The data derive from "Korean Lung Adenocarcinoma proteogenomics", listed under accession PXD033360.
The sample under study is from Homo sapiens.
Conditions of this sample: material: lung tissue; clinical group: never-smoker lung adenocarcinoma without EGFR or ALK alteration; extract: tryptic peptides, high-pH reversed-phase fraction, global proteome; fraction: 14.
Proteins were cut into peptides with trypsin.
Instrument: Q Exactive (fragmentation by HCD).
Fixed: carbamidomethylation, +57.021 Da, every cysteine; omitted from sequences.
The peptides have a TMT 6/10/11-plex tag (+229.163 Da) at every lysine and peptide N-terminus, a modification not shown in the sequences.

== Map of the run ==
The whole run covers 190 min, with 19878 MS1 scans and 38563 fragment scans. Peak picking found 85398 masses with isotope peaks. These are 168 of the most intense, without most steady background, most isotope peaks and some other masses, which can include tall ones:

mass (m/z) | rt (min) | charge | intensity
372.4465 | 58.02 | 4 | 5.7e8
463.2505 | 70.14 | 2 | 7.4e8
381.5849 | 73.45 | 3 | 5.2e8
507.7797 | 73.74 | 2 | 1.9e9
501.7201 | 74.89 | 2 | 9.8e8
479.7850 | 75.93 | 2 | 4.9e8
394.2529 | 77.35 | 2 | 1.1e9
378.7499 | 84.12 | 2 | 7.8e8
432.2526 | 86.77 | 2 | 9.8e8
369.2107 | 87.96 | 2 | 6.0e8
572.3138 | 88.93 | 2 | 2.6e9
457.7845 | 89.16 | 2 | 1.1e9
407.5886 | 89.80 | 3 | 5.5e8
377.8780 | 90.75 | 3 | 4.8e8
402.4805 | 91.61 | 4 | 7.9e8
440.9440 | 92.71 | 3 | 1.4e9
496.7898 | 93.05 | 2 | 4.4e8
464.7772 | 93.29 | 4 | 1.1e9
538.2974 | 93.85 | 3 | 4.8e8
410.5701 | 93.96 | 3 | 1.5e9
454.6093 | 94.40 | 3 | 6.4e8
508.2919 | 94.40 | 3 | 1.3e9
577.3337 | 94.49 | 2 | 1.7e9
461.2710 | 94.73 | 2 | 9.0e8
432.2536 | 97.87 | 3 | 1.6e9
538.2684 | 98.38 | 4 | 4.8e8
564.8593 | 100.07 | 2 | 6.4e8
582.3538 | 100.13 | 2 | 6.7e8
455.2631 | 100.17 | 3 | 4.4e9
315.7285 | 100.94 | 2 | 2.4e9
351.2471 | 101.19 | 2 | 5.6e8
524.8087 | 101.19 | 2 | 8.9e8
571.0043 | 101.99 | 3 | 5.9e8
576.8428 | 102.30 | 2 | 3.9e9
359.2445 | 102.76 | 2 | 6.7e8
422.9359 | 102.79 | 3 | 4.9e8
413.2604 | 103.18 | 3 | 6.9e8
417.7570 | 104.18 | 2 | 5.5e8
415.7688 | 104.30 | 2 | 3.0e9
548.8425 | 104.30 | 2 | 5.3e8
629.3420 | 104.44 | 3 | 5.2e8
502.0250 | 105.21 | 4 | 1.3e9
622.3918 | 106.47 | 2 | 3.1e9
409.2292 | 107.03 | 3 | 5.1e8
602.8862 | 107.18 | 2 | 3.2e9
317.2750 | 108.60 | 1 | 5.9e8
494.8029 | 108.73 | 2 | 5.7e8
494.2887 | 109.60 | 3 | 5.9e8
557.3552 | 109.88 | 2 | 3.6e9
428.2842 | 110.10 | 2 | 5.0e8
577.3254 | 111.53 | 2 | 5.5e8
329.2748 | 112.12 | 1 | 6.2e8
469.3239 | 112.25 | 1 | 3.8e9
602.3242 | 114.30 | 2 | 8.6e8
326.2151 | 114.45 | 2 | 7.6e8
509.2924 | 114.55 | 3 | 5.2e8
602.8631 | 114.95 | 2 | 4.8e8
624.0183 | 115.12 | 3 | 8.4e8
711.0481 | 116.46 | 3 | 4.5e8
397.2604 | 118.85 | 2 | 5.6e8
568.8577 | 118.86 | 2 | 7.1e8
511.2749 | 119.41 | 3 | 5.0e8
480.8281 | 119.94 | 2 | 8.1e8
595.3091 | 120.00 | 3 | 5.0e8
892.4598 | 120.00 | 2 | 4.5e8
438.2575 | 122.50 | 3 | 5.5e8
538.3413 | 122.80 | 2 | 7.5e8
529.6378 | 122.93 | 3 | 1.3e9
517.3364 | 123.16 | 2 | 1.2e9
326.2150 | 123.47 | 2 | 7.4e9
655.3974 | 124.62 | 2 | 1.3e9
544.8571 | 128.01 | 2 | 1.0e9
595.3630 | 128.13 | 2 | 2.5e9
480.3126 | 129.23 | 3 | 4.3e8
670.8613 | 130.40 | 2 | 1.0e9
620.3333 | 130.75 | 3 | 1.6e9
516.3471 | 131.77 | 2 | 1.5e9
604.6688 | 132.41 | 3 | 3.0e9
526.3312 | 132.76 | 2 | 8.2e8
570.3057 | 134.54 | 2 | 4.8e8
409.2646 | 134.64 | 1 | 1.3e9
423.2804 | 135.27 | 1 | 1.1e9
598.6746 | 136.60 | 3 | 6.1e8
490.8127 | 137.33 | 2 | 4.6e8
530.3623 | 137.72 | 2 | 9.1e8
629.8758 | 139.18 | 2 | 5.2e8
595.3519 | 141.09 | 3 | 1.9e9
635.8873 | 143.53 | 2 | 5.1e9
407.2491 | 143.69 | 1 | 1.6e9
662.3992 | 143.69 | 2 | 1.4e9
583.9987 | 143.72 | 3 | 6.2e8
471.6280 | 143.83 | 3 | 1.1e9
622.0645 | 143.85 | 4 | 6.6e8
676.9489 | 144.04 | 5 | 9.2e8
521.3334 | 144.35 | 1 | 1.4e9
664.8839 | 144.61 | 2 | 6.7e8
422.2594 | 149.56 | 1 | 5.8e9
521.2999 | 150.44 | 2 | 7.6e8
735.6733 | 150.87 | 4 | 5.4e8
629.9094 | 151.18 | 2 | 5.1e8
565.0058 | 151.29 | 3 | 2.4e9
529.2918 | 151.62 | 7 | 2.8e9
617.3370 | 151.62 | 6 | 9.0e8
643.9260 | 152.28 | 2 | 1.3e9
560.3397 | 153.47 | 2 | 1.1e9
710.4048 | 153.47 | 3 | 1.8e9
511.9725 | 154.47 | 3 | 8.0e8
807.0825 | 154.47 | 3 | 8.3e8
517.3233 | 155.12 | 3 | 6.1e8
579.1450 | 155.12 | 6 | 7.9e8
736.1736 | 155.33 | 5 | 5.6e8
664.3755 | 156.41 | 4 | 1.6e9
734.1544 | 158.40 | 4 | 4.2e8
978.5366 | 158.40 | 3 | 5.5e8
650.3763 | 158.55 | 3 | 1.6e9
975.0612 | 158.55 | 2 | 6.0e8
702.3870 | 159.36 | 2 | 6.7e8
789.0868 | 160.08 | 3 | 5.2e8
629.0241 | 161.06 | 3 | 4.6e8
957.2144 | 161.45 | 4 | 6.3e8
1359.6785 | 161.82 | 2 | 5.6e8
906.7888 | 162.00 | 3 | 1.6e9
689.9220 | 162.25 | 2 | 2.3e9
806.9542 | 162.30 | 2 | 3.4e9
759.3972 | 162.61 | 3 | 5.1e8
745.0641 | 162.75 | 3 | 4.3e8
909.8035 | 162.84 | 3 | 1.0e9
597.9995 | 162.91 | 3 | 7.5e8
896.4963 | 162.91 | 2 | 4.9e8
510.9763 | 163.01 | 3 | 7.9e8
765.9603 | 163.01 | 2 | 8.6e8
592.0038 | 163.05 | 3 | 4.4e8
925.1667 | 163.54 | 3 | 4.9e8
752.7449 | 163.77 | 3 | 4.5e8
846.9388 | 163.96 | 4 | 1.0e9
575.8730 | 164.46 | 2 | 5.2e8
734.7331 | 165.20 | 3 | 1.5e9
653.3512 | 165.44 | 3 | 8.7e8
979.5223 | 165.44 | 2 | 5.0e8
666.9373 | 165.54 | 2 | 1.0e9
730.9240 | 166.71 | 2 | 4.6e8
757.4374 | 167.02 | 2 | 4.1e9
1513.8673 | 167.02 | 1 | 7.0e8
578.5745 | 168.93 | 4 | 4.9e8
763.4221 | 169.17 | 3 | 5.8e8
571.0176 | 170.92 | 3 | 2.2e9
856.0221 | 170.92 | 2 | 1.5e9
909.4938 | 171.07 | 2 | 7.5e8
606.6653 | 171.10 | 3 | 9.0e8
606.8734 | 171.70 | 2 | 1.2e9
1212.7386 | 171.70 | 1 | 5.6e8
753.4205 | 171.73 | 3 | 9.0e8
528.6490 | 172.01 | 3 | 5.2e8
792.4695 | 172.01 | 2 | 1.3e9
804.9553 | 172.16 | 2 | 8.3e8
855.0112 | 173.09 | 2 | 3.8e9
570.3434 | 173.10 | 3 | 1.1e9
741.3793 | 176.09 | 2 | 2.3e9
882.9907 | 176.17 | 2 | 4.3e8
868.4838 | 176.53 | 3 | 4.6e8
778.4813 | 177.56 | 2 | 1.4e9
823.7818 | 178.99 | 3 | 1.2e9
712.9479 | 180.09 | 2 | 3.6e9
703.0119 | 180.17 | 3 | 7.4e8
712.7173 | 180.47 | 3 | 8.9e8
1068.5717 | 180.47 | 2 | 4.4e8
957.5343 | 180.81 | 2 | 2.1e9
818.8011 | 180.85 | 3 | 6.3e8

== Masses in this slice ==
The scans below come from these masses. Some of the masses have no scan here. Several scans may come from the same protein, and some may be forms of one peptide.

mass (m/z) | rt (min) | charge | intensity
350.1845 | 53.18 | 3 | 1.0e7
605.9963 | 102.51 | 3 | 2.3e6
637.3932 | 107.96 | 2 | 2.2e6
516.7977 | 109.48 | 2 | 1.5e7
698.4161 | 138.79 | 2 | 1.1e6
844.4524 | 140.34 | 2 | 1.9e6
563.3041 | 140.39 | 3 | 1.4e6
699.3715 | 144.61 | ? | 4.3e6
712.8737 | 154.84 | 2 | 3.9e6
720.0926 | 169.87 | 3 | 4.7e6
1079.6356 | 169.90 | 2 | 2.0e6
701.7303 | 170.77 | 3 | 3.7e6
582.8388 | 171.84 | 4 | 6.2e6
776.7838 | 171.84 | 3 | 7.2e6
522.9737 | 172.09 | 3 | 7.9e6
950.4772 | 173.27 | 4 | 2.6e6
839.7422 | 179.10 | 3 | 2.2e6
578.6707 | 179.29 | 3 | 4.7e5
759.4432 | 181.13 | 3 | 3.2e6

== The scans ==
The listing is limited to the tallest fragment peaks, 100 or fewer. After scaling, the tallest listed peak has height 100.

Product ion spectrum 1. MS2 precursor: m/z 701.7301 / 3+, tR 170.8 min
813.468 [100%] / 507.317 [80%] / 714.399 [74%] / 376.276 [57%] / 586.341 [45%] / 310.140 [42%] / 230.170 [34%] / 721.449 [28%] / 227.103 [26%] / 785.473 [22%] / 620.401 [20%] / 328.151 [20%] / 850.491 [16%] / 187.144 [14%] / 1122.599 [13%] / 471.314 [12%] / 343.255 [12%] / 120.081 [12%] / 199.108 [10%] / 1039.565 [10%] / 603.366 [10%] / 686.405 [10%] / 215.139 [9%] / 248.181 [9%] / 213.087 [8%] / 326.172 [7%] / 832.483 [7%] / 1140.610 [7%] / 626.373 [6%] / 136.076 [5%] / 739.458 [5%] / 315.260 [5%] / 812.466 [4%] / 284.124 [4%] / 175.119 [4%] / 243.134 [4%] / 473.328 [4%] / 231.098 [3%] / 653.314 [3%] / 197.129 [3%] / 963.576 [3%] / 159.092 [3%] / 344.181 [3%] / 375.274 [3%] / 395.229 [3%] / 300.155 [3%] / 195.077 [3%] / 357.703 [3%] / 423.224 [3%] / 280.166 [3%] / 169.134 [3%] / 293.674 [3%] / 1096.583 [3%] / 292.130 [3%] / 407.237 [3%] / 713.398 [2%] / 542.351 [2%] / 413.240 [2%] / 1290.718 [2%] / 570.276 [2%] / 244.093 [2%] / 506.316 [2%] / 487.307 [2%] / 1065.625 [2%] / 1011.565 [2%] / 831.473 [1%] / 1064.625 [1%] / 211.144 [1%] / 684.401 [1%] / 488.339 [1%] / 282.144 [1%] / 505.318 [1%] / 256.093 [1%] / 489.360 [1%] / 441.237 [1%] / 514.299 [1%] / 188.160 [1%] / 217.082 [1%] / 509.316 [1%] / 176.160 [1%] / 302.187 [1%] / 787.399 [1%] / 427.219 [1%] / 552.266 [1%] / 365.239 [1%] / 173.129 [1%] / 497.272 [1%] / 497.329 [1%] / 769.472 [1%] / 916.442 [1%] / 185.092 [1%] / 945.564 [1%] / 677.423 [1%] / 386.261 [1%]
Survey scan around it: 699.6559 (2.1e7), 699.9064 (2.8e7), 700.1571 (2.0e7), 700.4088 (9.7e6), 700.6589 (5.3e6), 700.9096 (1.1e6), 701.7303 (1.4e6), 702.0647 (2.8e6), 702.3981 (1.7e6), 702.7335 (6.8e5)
Possible peptides:
- LQDQVPETIETLMK, 99%
From: Phospholipid-transporting ATPase IA (ATP8A1, Q9Y2Q0)
Fragment ions:
169.134,internal VP-28
187.144,internal TI-28
197.129,internal VP
199.108,internal PE-28
213.087,internal ET-18
215.139,internal TI
227.103,internal PE
230.170,intact tag
231.098,internal ET
243.134,internal IE
244.093,internal QD
302.187,y3-17^2
310.140,internal PET-18
315.260,a1
326.172,internal VPE
328.151,internal PET
343.255,b1
344.181,internal ETI
376.276,y1
427.219,internal VPET
441.237,internal PETI
471.314,b2
507.317,y2
570.276,internal PETIE
586.341,b3
620.401,y3
686.405,a4
714.399,b4
721.449,y4
785.473,a5
813.468,b5
832.483,y5-18
850.491,y5
945.564,y6-18
963.576,y6
1011.565,a7
1039.565,b7
1064.625,y7
1122.599,b8-18
1140.610,b8
1290.718,y9

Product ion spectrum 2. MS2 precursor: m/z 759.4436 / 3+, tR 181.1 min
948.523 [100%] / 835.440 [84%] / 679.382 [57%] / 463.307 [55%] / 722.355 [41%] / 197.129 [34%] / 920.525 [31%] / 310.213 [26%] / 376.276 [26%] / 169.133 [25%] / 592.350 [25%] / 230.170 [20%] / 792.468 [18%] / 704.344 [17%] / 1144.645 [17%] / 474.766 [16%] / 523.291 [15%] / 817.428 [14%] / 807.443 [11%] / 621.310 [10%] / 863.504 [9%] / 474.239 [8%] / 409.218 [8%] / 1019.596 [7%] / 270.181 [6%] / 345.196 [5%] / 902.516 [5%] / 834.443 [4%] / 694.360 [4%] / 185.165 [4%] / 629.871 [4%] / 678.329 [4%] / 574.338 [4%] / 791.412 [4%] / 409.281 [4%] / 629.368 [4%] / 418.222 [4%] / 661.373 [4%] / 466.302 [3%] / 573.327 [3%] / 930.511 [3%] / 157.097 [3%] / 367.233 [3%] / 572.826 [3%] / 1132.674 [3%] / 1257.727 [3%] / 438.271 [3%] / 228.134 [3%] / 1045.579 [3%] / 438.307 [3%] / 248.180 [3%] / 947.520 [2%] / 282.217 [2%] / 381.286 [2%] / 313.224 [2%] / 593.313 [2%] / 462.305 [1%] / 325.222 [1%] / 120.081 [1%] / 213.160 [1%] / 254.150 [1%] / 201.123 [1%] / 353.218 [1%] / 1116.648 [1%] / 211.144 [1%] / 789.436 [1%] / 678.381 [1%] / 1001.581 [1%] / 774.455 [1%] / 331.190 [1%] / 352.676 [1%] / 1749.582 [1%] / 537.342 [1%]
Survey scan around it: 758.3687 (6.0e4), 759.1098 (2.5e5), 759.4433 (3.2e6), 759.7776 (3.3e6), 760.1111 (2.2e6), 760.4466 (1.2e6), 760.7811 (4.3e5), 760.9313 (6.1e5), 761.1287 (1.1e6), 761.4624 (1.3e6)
Possible peptides:
- DEFTIIPVLVGALSESK, 99%
From: Protein MEMO1 (MEMO1, Q9Y316)
Fragment ions:
120.081,F immonium
157.097,internal VG
169.133,internal PV-28
185.165,internal VL-28
197.129,internal PV
201.123,internal LS
211.144,internal IP
213.160,internal VL
228.134,internal VGA
230.170,intact tag
270.181,internal LVG
310.213,internal IPV
331.190,y4-18^2
345.196,b1
376.276,y1
409.281,internal PVLV
463.307,y2
466.302,internal PVLVG
474.239,b2
537.342,internal PVLVGA
574.338,y3-18
592.350,y3
593.313,a3
621.310,b3
661.373,y4-18
679.382,y4
694.360,a4
704.344,b4-18
722.355,b4
774.455,y5-18
792.468,y5
807.443,a5
817.428,b5-18
835.440,b5
863.504,y6
902.516,y7-18
920.525,y7
930.511,b6-18
948.523,b6
1001.581,y8-18
1019.596,y8
1045.579,b7
1116.648,a8
1132.674,y9
1144.645,b8
1257.727,b9

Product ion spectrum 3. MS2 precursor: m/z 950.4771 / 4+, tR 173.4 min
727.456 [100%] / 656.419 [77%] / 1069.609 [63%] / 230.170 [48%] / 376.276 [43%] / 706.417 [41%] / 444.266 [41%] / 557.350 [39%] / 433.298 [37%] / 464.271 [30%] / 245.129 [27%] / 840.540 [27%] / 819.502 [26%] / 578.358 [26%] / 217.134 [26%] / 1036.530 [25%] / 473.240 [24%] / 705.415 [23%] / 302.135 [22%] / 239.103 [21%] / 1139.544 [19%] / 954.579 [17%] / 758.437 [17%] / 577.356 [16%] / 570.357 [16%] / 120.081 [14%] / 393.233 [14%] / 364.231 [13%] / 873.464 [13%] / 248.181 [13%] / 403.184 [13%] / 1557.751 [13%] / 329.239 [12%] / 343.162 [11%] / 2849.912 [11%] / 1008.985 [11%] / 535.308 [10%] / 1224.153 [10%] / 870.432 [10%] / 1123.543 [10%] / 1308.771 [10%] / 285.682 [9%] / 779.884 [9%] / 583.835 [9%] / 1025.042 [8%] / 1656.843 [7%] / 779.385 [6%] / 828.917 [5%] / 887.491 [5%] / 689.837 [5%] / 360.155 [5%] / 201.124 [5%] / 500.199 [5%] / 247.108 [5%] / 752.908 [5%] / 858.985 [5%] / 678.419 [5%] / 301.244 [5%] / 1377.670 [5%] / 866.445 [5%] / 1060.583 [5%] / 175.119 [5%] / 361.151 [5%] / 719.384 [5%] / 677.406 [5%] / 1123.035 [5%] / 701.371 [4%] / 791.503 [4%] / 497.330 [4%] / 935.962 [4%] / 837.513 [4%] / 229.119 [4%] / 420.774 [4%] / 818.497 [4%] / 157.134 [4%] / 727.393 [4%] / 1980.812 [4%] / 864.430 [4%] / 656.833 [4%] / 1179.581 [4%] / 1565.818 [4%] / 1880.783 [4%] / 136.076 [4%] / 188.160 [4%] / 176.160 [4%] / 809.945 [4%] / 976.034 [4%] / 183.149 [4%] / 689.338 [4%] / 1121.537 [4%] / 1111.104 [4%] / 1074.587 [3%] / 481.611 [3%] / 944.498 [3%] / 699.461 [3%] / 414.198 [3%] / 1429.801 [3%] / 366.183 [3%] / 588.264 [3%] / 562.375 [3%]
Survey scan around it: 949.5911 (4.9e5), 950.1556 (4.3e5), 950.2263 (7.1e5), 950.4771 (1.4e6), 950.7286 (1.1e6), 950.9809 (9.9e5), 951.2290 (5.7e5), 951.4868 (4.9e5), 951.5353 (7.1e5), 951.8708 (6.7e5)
Possible peptides:
- VDIVAINDPFIDLNYM(ox)VYM(ox)FQYDSTHGK, 98%
From: Glyceraldehyde-3-phosphate dehydrogenase (GAPDH, P04406)
Fragment ions:
120.081,F immonium
136.076,Y immonium
201.124,internal DI-28
217.134,internal PF-28
229.119,internal DI
230.170,intact tag
245.129,internal PF
285.682,y3^2
301.244,a1
329.239,b1
343.162,internal IND
360.155,internal DPF
376.276,y1
414.198,internal AIND
433.298,y2
444.266,b2
473.240,internal DPFI
557.350,b3
570.357,y3
656.419,b4
699.461,a5
727.456,b5
758.437,y5
840.540,b6
873.464,y6
954.579,b7
1036.530,y7
1069.609,b8
1557.751,y11-64

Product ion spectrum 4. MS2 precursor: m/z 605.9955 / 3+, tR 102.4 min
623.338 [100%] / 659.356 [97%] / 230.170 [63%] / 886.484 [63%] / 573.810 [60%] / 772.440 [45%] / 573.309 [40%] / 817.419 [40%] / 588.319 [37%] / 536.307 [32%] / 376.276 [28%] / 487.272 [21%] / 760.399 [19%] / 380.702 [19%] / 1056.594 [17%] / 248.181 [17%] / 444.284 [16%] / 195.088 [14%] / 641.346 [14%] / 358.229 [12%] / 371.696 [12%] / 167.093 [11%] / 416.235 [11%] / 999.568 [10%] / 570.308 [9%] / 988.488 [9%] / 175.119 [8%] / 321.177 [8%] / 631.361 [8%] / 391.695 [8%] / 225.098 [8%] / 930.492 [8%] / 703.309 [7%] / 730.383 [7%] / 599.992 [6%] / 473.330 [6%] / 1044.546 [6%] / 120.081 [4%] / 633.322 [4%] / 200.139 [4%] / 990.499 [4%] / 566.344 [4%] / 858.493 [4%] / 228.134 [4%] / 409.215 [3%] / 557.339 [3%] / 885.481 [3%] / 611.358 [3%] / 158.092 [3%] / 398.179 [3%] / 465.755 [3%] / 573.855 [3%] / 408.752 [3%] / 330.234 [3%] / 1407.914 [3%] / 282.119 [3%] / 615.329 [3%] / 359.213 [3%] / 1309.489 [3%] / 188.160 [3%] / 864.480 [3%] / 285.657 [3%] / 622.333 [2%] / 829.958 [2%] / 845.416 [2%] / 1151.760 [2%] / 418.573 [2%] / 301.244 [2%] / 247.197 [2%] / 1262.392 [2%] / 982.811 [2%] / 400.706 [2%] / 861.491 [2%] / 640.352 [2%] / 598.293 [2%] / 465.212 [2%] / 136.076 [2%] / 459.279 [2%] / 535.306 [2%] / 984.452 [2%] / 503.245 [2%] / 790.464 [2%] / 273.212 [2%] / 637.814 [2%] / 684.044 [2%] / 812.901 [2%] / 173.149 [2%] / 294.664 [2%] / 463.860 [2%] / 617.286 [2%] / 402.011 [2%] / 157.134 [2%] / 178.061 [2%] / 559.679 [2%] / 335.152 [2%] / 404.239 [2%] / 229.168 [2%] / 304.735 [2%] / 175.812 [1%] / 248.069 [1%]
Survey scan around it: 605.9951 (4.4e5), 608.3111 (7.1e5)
Possible peptides:
- QETAINIGHSCK, 99%
From: Phospholipid-transporting ATPase IA (ATP8A1, Q9Y2Q0)
Fragment ions:
167.093,internal GH-28
195.088,internal GH
200.139,internal IN-28
225.098,internal HS
228.134,internal IN
230.170,intact tag
248.069,internal SC
282.119,internal GHS
330.234,a1
358.229,b1
371.696,y4-18^2
376.276,y1
380.702,y4^2
409.215,y5^2
459.279,a2
465.755,y6^2
487.272,b2
536.307,y2
570.308,b3-18
588.319,b3
599.992,parent-18^3
623.338,y3
631.361,a4
641.346,b4-18
659.356,b4
760.399,y4
772.440,b5
817.419,y5
858.493,a6
886.484,b6
999.568,b7
1044.546,y7
1056.594,b8

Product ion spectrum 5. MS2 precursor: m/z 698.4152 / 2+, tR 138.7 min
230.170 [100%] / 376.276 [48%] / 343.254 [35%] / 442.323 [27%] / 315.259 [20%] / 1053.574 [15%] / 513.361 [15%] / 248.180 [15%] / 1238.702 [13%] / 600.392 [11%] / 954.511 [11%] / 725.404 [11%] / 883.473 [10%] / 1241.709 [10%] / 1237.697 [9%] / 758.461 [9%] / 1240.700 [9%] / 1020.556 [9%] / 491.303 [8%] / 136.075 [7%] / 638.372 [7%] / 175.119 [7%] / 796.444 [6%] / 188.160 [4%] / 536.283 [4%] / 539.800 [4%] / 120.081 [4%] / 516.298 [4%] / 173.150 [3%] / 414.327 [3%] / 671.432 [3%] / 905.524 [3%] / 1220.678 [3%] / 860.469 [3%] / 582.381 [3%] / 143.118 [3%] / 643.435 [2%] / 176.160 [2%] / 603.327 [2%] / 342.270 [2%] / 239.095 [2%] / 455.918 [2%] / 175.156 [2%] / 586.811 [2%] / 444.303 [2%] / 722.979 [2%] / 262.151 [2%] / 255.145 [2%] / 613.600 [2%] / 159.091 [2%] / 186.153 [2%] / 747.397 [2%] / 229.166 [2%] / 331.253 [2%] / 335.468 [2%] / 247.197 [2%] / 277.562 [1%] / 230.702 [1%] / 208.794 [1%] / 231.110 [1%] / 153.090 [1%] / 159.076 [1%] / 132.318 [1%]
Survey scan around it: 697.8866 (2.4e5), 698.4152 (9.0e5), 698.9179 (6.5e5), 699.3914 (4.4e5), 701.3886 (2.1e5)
Possible peptides:
- IVASASFDK, 99%
From: Notchless protein homolog 1 (NLE1, Q9NVX2)
Fragment ions:
120.081,F immonium
159.076,internal AS
230.170,intact tag
315.259,a1
343.254,b1
376.276,y1
414.327,a2
442.323,b2
491.303,y2
513.361,b3
582.381,b4-18
600.392,b4
638.372,y3
643.435,a5
671.432,b5
725.404,y4
758.461,b6
796.444,y5
883.473,y6
905.524,b7
954.511,y7
1020.556,b8
1053.574,y8

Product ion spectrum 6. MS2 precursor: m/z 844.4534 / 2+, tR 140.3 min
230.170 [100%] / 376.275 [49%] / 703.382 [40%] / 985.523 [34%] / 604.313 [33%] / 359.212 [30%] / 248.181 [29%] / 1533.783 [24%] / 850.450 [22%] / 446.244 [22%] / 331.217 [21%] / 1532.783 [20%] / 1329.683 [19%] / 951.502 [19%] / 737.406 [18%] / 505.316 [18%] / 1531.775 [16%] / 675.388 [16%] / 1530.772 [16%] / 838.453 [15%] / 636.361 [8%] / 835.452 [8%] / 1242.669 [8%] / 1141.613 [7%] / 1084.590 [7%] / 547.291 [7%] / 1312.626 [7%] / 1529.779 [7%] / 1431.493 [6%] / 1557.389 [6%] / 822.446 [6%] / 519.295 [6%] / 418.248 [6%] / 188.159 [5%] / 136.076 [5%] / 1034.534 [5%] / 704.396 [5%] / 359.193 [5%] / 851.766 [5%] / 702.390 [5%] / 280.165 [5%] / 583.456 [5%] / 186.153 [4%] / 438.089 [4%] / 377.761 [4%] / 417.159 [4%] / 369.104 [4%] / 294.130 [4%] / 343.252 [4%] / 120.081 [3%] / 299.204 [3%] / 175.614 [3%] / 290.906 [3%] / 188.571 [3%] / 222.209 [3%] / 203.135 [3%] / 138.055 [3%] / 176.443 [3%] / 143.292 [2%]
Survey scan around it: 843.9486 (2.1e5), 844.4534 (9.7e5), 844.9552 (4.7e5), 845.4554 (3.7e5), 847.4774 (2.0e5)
Possible peptides:
- ESTGVFTTMEK, 99%
From: Glyceraldehyde-3-phosphate dehydrogenase (GAPDH, P04406)
Fragment ions:
120.081,F immonium
230.170,intact tag
331.217,a1
359.212,b1
376.275,y1
418.248,a2
446.244,b2
505.316,y2
519.295,a3
547.291,b3
604.313,b4
636.361,y3
675.388,a5
703.382,b5
737.406,y4
835.452,parent-18^2
838.453,y5
850.450,b6
951.502,b7
985.523,y6
1034.534,b8-18
1084.590,y7
1141.613,y8
1242.669,y9
1312.626,b10
1329.683,y10

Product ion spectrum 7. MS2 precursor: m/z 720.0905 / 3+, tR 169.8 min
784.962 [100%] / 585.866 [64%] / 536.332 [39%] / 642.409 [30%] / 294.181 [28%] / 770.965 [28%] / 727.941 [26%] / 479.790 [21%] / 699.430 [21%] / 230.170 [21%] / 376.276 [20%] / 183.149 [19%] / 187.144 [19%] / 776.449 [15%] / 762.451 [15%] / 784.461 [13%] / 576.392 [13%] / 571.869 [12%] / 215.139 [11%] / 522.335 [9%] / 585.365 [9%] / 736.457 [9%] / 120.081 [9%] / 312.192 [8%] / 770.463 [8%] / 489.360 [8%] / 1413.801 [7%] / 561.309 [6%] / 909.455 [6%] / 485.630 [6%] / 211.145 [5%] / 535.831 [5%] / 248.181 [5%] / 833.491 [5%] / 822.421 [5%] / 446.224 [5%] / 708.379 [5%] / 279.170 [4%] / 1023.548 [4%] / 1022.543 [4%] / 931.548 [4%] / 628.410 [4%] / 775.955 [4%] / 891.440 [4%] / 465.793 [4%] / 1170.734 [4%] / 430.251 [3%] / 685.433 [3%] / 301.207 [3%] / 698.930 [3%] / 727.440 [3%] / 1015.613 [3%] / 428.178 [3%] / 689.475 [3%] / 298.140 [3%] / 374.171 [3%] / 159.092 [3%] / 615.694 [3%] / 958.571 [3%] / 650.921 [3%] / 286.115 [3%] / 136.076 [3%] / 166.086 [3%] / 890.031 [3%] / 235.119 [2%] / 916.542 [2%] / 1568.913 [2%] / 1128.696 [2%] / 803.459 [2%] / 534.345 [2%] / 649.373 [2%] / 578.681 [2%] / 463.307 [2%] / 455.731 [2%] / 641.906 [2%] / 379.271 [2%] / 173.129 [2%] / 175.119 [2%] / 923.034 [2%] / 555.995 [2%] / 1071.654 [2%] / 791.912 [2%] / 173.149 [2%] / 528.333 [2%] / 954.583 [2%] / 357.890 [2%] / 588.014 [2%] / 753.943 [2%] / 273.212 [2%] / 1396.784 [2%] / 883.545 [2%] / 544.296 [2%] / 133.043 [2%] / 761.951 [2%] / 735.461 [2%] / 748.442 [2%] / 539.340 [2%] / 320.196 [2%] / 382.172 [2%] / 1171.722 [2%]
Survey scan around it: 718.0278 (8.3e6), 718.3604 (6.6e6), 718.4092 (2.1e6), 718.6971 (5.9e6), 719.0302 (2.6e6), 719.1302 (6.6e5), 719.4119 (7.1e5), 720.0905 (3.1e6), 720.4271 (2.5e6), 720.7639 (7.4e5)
Possible peptides:
- AENGKLVINGNPITIF, 99%
From: Glyceraldehyde-3-phosphate dehydrogenase (GAPDH, P04406)
Fragment ions:
120.081,F immonium
166.086,y1
183.149,internal PI-28
187.144,internal IT-28
211.145,internal PI
215.139,internal IT
230.170,intact tag
273.212,a1
279.170,y2
286.115,internal NGN
294.181,internal PIT-18
301.207,b1
312.192,internal PIT
430.251,b2
479.790,b5^2
536.332,b6^2
544.296,b3
585.866,b7^2
642.409,b8^2
699.430,b9^2
727.941,b10^2
770.965,y12-17^2
775.955,b11-18^2
776.449,b11-17^2
784.962,b11^2
833.491,b12^2
890.031,b13^2
931.548,b14-18^2
958.571,b5
1071.654,b6
1170.734,b7
1568.913,b11

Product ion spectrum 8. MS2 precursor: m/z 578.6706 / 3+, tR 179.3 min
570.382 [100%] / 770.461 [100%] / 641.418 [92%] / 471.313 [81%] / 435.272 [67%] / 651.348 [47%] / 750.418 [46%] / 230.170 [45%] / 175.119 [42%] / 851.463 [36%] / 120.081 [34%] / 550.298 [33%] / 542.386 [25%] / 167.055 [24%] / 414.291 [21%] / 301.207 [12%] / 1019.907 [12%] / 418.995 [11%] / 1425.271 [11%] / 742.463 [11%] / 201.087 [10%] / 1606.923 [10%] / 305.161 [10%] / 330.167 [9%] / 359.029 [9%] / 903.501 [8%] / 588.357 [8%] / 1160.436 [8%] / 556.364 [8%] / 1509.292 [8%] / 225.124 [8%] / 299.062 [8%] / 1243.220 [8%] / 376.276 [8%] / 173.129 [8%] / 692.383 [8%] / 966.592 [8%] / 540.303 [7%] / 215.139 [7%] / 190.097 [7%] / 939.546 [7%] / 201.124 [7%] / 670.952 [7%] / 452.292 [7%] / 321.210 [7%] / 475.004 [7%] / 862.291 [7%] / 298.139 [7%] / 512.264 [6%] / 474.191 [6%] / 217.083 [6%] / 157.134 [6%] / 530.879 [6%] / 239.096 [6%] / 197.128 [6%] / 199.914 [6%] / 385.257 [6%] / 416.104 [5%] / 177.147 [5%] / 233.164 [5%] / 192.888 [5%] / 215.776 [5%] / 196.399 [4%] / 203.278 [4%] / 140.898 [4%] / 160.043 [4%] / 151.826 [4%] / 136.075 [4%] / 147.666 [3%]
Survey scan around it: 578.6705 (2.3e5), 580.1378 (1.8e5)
Possible peptides:
- ALGVAELTVTDLFR, 99%
From: Lysophosphatidylcholine acyltransferase 1 (LPCAT1, Q8NF37)
Fragment ions:
120.081,F immonium
173.129,internal TV-28
175.119,y1
197.128,internal LT-18
201.087,internal AE
201.124,internal TV
215.139,internal LT
217.083,internal TD
230.170,intact tag
301.207,b1
305.161,y2-17
330.167,internal TDL
414.291,b2
435.272,y3
471.313,b3
542.386,a4
550.298,y4
570.382,b4
641.418,b5
651.348,y5
742.463,a6
750.418,y6
770.461,b6
851.463,y7

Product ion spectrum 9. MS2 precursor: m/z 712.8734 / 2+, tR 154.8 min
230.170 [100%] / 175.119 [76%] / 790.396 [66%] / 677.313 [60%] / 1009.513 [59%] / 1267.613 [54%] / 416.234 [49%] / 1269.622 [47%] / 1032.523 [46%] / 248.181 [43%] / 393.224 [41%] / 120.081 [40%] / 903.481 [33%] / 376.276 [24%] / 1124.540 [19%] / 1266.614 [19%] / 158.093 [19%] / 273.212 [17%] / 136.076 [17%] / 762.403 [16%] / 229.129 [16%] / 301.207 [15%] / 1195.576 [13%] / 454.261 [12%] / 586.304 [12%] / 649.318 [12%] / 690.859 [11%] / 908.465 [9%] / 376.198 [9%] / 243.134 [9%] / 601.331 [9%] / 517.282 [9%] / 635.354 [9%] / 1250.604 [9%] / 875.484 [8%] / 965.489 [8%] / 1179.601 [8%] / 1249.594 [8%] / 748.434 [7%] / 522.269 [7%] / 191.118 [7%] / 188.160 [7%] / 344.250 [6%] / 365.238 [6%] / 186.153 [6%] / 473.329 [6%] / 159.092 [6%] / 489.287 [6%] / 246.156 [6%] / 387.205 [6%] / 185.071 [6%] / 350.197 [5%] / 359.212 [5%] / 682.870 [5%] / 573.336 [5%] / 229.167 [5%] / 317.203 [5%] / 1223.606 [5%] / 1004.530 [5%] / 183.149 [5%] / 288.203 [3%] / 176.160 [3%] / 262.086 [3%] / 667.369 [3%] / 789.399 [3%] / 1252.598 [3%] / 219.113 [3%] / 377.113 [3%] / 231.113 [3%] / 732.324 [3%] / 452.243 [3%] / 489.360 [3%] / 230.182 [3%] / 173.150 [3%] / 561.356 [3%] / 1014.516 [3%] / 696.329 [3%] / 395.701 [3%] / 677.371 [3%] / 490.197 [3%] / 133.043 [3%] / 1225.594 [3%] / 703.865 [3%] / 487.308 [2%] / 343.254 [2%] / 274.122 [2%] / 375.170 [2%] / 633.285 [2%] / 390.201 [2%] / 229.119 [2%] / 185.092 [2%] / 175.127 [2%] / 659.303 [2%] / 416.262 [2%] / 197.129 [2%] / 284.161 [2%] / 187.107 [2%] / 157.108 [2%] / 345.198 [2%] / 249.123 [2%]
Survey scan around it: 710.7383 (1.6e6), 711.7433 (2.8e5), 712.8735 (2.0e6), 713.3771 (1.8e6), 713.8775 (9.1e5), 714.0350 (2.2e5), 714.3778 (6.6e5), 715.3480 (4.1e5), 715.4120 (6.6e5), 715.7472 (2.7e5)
Possible peptides:
- ADTCLLEFAR, 99%
From: Lysophosphatidylcholine acyltransferase 1 (LPCAT1, Q8NF37)
Fragment ions:
120.081,F immonium
133.043,C(cam) immonium
157.108,y1-18
158.093,y1-17
175.119,y1
191.118,internal FA-28
219.113,internal FA
229.129,y2-17
230.170,intact tag
243.134,internal LE
246.156,y2
262.086,internal TC
273.212,a1
274.122,internal CL
301.207,b1
375.170,internal TCL
376.198,y3-17
377.113,internal DTC
387.205,internal CLL
390.201,internal LEF
393.224,y3
416.234,b2
489.287,a3
490.197,internal DTCL
517.282,b3
522.269,y4
635.354,y5
649.318,a4
659.303,b4-18
677.313,b4
703.865,parent-18^2
748.434,y6
762.403,a5
790.396,b5
875.484,a6
903.481,b6
908.465,y7
1004.530,a7
1009.513,y8
1014.516,b7-18
1032.523,b7
1124.540,y9
1179.601,b8

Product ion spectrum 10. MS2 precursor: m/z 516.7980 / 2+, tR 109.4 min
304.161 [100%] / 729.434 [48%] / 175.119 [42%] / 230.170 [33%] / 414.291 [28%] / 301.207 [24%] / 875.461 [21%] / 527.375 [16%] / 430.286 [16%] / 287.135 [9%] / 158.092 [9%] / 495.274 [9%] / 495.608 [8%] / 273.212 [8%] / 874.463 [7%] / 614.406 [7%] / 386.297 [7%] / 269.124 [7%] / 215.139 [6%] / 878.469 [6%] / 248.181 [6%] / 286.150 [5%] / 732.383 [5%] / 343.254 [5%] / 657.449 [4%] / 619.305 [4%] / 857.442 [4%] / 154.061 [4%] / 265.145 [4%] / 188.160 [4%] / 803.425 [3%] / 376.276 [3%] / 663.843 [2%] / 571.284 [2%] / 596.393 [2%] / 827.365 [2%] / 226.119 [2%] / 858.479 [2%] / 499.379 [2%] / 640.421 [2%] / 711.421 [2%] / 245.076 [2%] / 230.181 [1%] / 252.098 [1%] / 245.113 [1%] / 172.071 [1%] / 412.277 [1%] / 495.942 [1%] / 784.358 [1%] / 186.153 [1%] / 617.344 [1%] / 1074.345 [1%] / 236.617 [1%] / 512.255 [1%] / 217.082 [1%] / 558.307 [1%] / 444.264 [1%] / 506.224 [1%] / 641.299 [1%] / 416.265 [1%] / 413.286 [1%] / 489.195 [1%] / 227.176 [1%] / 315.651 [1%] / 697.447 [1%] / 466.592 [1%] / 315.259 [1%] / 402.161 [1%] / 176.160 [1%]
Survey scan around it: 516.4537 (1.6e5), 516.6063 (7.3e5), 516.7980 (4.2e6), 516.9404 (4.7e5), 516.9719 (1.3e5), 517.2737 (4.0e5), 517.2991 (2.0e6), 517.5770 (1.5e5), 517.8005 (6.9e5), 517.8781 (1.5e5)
Possible peptides:
- ALLSDER, 99%
From: LLGL scribble cell polarity complex component 2 (LLGL2, Q6P1M3)
Fragment ions:
158.092,y1-17
175.119,y1
217.082,internal DE-28
227.176,internal LL
230.170,intact tag
245.076,internal DE
273.212,a1
286.150,y2-18
287.135,y2-17
301.207,b1
304.161,y2
386.297,a2
402.161,y3-17
414.291,b2
489.195,y4-17
499.379,a3
506.224,y4
527.375,b3
596.393,b4-18
614.406,b4
619.305,y5
711.421,b5-18
729.434,b5
732.383,y6
858.479,b6

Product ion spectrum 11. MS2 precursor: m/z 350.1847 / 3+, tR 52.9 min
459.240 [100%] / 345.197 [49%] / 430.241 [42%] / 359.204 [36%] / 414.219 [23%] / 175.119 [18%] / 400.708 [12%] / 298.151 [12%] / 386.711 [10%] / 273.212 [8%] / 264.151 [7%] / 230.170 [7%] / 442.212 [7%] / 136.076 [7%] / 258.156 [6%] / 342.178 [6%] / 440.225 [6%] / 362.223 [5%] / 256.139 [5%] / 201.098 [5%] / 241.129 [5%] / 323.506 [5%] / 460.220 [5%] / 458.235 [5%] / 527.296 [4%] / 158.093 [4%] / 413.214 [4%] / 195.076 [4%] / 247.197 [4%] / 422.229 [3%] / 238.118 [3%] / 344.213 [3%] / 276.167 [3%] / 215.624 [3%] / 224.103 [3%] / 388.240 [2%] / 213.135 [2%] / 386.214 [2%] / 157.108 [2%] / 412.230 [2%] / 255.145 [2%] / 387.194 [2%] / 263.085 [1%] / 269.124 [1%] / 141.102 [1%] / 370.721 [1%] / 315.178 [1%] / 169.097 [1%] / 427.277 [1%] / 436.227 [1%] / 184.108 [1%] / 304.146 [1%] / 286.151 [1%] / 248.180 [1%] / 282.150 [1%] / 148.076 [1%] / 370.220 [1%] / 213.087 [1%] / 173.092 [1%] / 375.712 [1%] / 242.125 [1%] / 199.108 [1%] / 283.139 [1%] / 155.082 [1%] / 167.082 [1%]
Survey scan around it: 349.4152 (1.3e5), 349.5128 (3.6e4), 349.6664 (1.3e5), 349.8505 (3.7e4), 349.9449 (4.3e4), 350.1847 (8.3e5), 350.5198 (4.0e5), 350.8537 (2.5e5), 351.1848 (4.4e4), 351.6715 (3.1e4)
Possible peptides: unidentified

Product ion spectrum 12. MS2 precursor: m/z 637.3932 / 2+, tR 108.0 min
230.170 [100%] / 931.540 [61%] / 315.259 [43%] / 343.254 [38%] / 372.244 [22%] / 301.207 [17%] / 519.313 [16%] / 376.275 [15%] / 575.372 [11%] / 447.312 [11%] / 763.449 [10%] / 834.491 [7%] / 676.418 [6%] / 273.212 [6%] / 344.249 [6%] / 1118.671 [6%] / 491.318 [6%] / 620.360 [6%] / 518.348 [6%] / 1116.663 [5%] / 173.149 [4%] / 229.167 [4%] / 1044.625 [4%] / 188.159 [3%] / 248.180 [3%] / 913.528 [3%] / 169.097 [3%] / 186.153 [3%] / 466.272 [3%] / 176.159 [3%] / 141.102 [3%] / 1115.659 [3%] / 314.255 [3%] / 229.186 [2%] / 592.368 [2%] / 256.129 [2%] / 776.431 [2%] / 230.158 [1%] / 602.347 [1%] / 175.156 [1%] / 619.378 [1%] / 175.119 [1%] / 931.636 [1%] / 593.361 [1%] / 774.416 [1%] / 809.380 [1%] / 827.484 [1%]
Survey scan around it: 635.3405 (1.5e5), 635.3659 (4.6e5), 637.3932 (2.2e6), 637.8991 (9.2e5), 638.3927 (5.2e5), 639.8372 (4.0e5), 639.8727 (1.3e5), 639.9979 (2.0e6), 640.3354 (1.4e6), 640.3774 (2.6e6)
Possible peptides:
- IPASTGAAK, 90%
From: Glyceraldehyde-3-phosphate dehydrogenase (GAPDH, P04406) (or a close relative)
Fragment ions:
141.102,internal PA-28
169.097,internal PA
230.170,intact tag
256.129,internal PAS
315.259,a1
343.254,b1
376.275,y1
447.312,y2
466.272,y8^2
518.348,y3
575.372,y4
676.418,y5
763.449,y6
827.484,b7
834.491,y7
913.528,y8-18
931.540,y8

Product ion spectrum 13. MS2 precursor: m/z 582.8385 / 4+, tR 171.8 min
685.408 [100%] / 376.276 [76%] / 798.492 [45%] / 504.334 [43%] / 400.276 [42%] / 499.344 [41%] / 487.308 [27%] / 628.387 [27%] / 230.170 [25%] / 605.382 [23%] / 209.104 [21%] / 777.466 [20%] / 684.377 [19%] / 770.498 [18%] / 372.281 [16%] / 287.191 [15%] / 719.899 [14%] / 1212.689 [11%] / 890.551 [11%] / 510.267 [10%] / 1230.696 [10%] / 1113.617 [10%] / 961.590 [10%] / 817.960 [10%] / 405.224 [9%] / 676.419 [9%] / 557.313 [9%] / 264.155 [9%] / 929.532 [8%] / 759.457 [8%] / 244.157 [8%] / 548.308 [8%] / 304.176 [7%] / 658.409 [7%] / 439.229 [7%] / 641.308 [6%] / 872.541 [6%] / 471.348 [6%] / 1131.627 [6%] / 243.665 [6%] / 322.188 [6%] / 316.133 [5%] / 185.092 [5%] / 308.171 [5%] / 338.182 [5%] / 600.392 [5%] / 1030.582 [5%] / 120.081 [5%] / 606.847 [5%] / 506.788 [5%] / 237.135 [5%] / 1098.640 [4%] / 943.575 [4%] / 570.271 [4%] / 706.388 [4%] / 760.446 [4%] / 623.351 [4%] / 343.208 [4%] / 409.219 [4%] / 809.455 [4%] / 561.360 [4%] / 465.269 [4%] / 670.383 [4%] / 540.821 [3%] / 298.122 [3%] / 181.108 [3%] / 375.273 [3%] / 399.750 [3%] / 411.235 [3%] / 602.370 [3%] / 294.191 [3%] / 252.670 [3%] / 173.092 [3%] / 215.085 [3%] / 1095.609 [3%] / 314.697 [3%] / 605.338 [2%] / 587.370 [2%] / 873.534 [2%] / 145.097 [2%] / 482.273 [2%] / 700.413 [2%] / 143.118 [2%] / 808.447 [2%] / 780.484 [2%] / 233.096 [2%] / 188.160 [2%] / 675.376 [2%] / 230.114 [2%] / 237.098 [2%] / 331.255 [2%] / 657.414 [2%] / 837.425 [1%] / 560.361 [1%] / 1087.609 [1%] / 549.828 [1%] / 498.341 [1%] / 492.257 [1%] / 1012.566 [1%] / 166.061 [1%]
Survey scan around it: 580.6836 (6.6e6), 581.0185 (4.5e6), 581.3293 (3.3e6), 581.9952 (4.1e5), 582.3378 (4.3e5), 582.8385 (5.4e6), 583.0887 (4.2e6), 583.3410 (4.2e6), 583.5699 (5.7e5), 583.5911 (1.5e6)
Possible peptides:
- GIVEGLMTTVHAITATQK, 99%
From: Glyceraldehyde-3-phosphate dehydrogenase (GAPDH, P04406)
Fragment ions:
145.097,internal TA-28
173.092,internal TA
181.108,internal HA-28
209.104,internal HA
215.085,internal MT-18
230.114,internal TQ
230.170,intact tag
233.096,internal MT
237.135,internal VH
244.157,y2-17^2
252.670,y2^2
287.191,b1
294.191,y3-18^2
308.171,internal VHA
322.188,internal HAI
338.182,internal TVH
372.281,a2
376.276,y1
400.276,b2
409.219,internal TVHA
439.229,internal TTVH
471.348,a3
487.308,y2-17
499.344,b3
504.334,y2
540.821,y8-18^2
549.828,y8^2
587.370,y3-18
600.392,a4
605.382,y3
628.387,b4
657.414,a5
658.409,y4-18
675.376,b11-18^2
676.419,y4
684.377,b11^2
685.408,b5
700.413,y11^2
719.899,b12^2
759.457,y5-18
760.446,y5-17
770.498,a6
777.466,y5
780.484,b6-18
798.492,b6
817.960,b14-18^2
872.541,y6-18
890.551,y6
929.532,b7
943.575,y7-18
961.590,y7
1012.566,b8-18
1030.582,b8
1098.640,y8
1113.617,b9-18
1131.627,b9
1212.689,b10-18
1230.696,b10

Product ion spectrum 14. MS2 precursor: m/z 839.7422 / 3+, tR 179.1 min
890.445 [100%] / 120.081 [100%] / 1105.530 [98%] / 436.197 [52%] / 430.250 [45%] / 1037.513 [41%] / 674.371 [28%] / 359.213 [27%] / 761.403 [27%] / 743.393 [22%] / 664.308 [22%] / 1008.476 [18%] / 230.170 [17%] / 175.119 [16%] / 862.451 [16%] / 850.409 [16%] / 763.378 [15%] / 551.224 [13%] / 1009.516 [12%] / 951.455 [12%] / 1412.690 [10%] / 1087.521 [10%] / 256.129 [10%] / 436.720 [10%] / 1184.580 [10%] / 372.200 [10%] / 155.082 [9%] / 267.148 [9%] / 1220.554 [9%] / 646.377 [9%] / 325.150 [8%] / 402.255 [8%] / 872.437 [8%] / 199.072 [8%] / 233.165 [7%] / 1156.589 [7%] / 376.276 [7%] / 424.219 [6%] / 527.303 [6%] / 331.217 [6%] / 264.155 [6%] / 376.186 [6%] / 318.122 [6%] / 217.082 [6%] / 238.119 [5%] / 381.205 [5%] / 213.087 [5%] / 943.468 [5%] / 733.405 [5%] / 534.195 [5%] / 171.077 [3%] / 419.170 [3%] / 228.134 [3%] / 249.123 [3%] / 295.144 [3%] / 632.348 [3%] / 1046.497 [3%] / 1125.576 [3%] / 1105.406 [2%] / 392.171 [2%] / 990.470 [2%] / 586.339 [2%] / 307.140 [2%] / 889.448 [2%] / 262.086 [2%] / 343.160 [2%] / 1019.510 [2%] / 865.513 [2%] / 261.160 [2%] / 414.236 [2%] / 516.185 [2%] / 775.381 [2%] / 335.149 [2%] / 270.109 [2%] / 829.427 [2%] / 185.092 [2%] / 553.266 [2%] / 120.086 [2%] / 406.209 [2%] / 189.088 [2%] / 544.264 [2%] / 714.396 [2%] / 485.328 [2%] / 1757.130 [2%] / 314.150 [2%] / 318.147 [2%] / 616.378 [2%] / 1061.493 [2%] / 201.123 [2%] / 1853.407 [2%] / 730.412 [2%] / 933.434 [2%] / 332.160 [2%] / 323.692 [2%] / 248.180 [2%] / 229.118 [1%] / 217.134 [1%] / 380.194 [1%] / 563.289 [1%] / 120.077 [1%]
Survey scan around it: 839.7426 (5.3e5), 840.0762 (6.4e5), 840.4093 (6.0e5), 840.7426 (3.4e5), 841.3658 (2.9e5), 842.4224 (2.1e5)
Possible peptides:
- EAPFSEFFLDPGTSVLDTCR, 99%
From: Tyrosine--tRNA ligase, mitochondrial (YARS2, Q9Y2Z4)
Fragment ions:
120.081,F immonium
155.082,internal PG
171.077,internal TS-18
175.119,y1
185.092,internal DP-28
189.088,internal TS
199.072,internal SE-18
201.123,internal LD-28
213.087,internal DP
217.082,internal SE
229.118,internal LD
230.170,intact tag
233.165,internal FL-28
238.119,internal PGT-18
256.129,internal PGT
261.160,internal FL
262.086,internal TC
267.148,internal FF-28
270.109,internal DPG
295.144,internal FF
314.150,internal PFS-18
318.122,y2-17
331.217,a1
332.160,internal PFS
335.149,y2
343.160,internal PGTS
359.213,b1
376.186,internal FLD
402.255,a2
419.170,y3-17
430.250,b2
436.197,y3
527.303,b3
534.195,y4-17
544.264,y10-18^2
551.224,y4
553.266,y10^2
646.377,a4
664.308,y5
674.371,b4
733.405,a5
743.393,b5-18
761.403,b5
763.378,y6
850.409,y7
862.451,a6
872.437,b6-18
890.445,b6
951.455,y8
990.470,y9-18
1008.476,y9
1009.516,a7
1019.510,b7-18
1037.513,b7
1087.521,y10-18
1105.530,y10
1156.589,a8
1184.580,b8
1220.554,y11
1412.690,b10

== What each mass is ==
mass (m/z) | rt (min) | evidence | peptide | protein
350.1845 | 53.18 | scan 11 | unknown | -
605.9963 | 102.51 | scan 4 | QETAINIGHSCK | ATP8A1
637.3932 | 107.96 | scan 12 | IPASTGAAK | GAPDH (or a close relative)
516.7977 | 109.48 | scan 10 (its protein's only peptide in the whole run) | ALLSDER | LLGL2 (rests on one peptide)
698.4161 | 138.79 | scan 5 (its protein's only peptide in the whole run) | IVASASFDK | NLE1 (rests on one peptide)
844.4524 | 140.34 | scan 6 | ESTGVFTTMEK | GAPDH
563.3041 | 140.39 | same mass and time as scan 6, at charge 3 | ESTGVFTTMEK | GAPDH
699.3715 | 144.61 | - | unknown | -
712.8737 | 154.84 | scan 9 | ADTCLLEFAR | LPCAT1
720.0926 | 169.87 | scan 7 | AENGKLVINGNPITIF | GAPDH
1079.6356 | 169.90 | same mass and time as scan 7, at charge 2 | AENGKLVINGNPITIF | GAPDH
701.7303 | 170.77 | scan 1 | LQDQVPETIETLMK | ATP8A1
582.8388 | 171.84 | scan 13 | GIVEGLMTTVHAITATQK | GAPDH
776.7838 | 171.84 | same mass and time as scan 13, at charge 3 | GIVEGLMTTVHAITATQK | GAPDH
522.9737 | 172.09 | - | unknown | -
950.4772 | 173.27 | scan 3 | VDIVAINDPFIDLNYM(ox)VYM(ox)FQYDSTHGK | GAPDH
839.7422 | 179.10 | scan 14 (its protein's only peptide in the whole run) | EAPFSEFFLDPGTSVLDTCR | YARS2 (rests on one peptide)
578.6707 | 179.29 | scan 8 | ALGVAELTVTDLFR | LPCAT1
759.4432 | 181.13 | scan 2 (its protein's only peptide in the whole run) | DEFTIIPVLVGALSESK | MEMO1 (rests on one peptide)

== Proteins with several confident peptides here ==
- Scans 1 and 4: 2 peptides of Phospholipid-transporting ATPase IA (ATP8A1, Q9Y2Q0). These scans cover residues 663-676 and 689-700 of its 1164 residues.
- Scans 3, 6, 7, 12 and 13: 5 peptides of Glyceraldehyde-3-phosphate dehydrogenase (GAPDH, P04406). These scans cover residues 28-55, 62-77, 97-107, 169-186 and 207-215 of its 335 residues. 1 of the peptides could also come from a close relative.
- Scans 8 and 9: 2 peptides of Lysophosphatidylcholine acyltransferase 1 (LPCAT1, Q8NF37). These scans cover residues 327-336 and 448-461 of its 534 residues.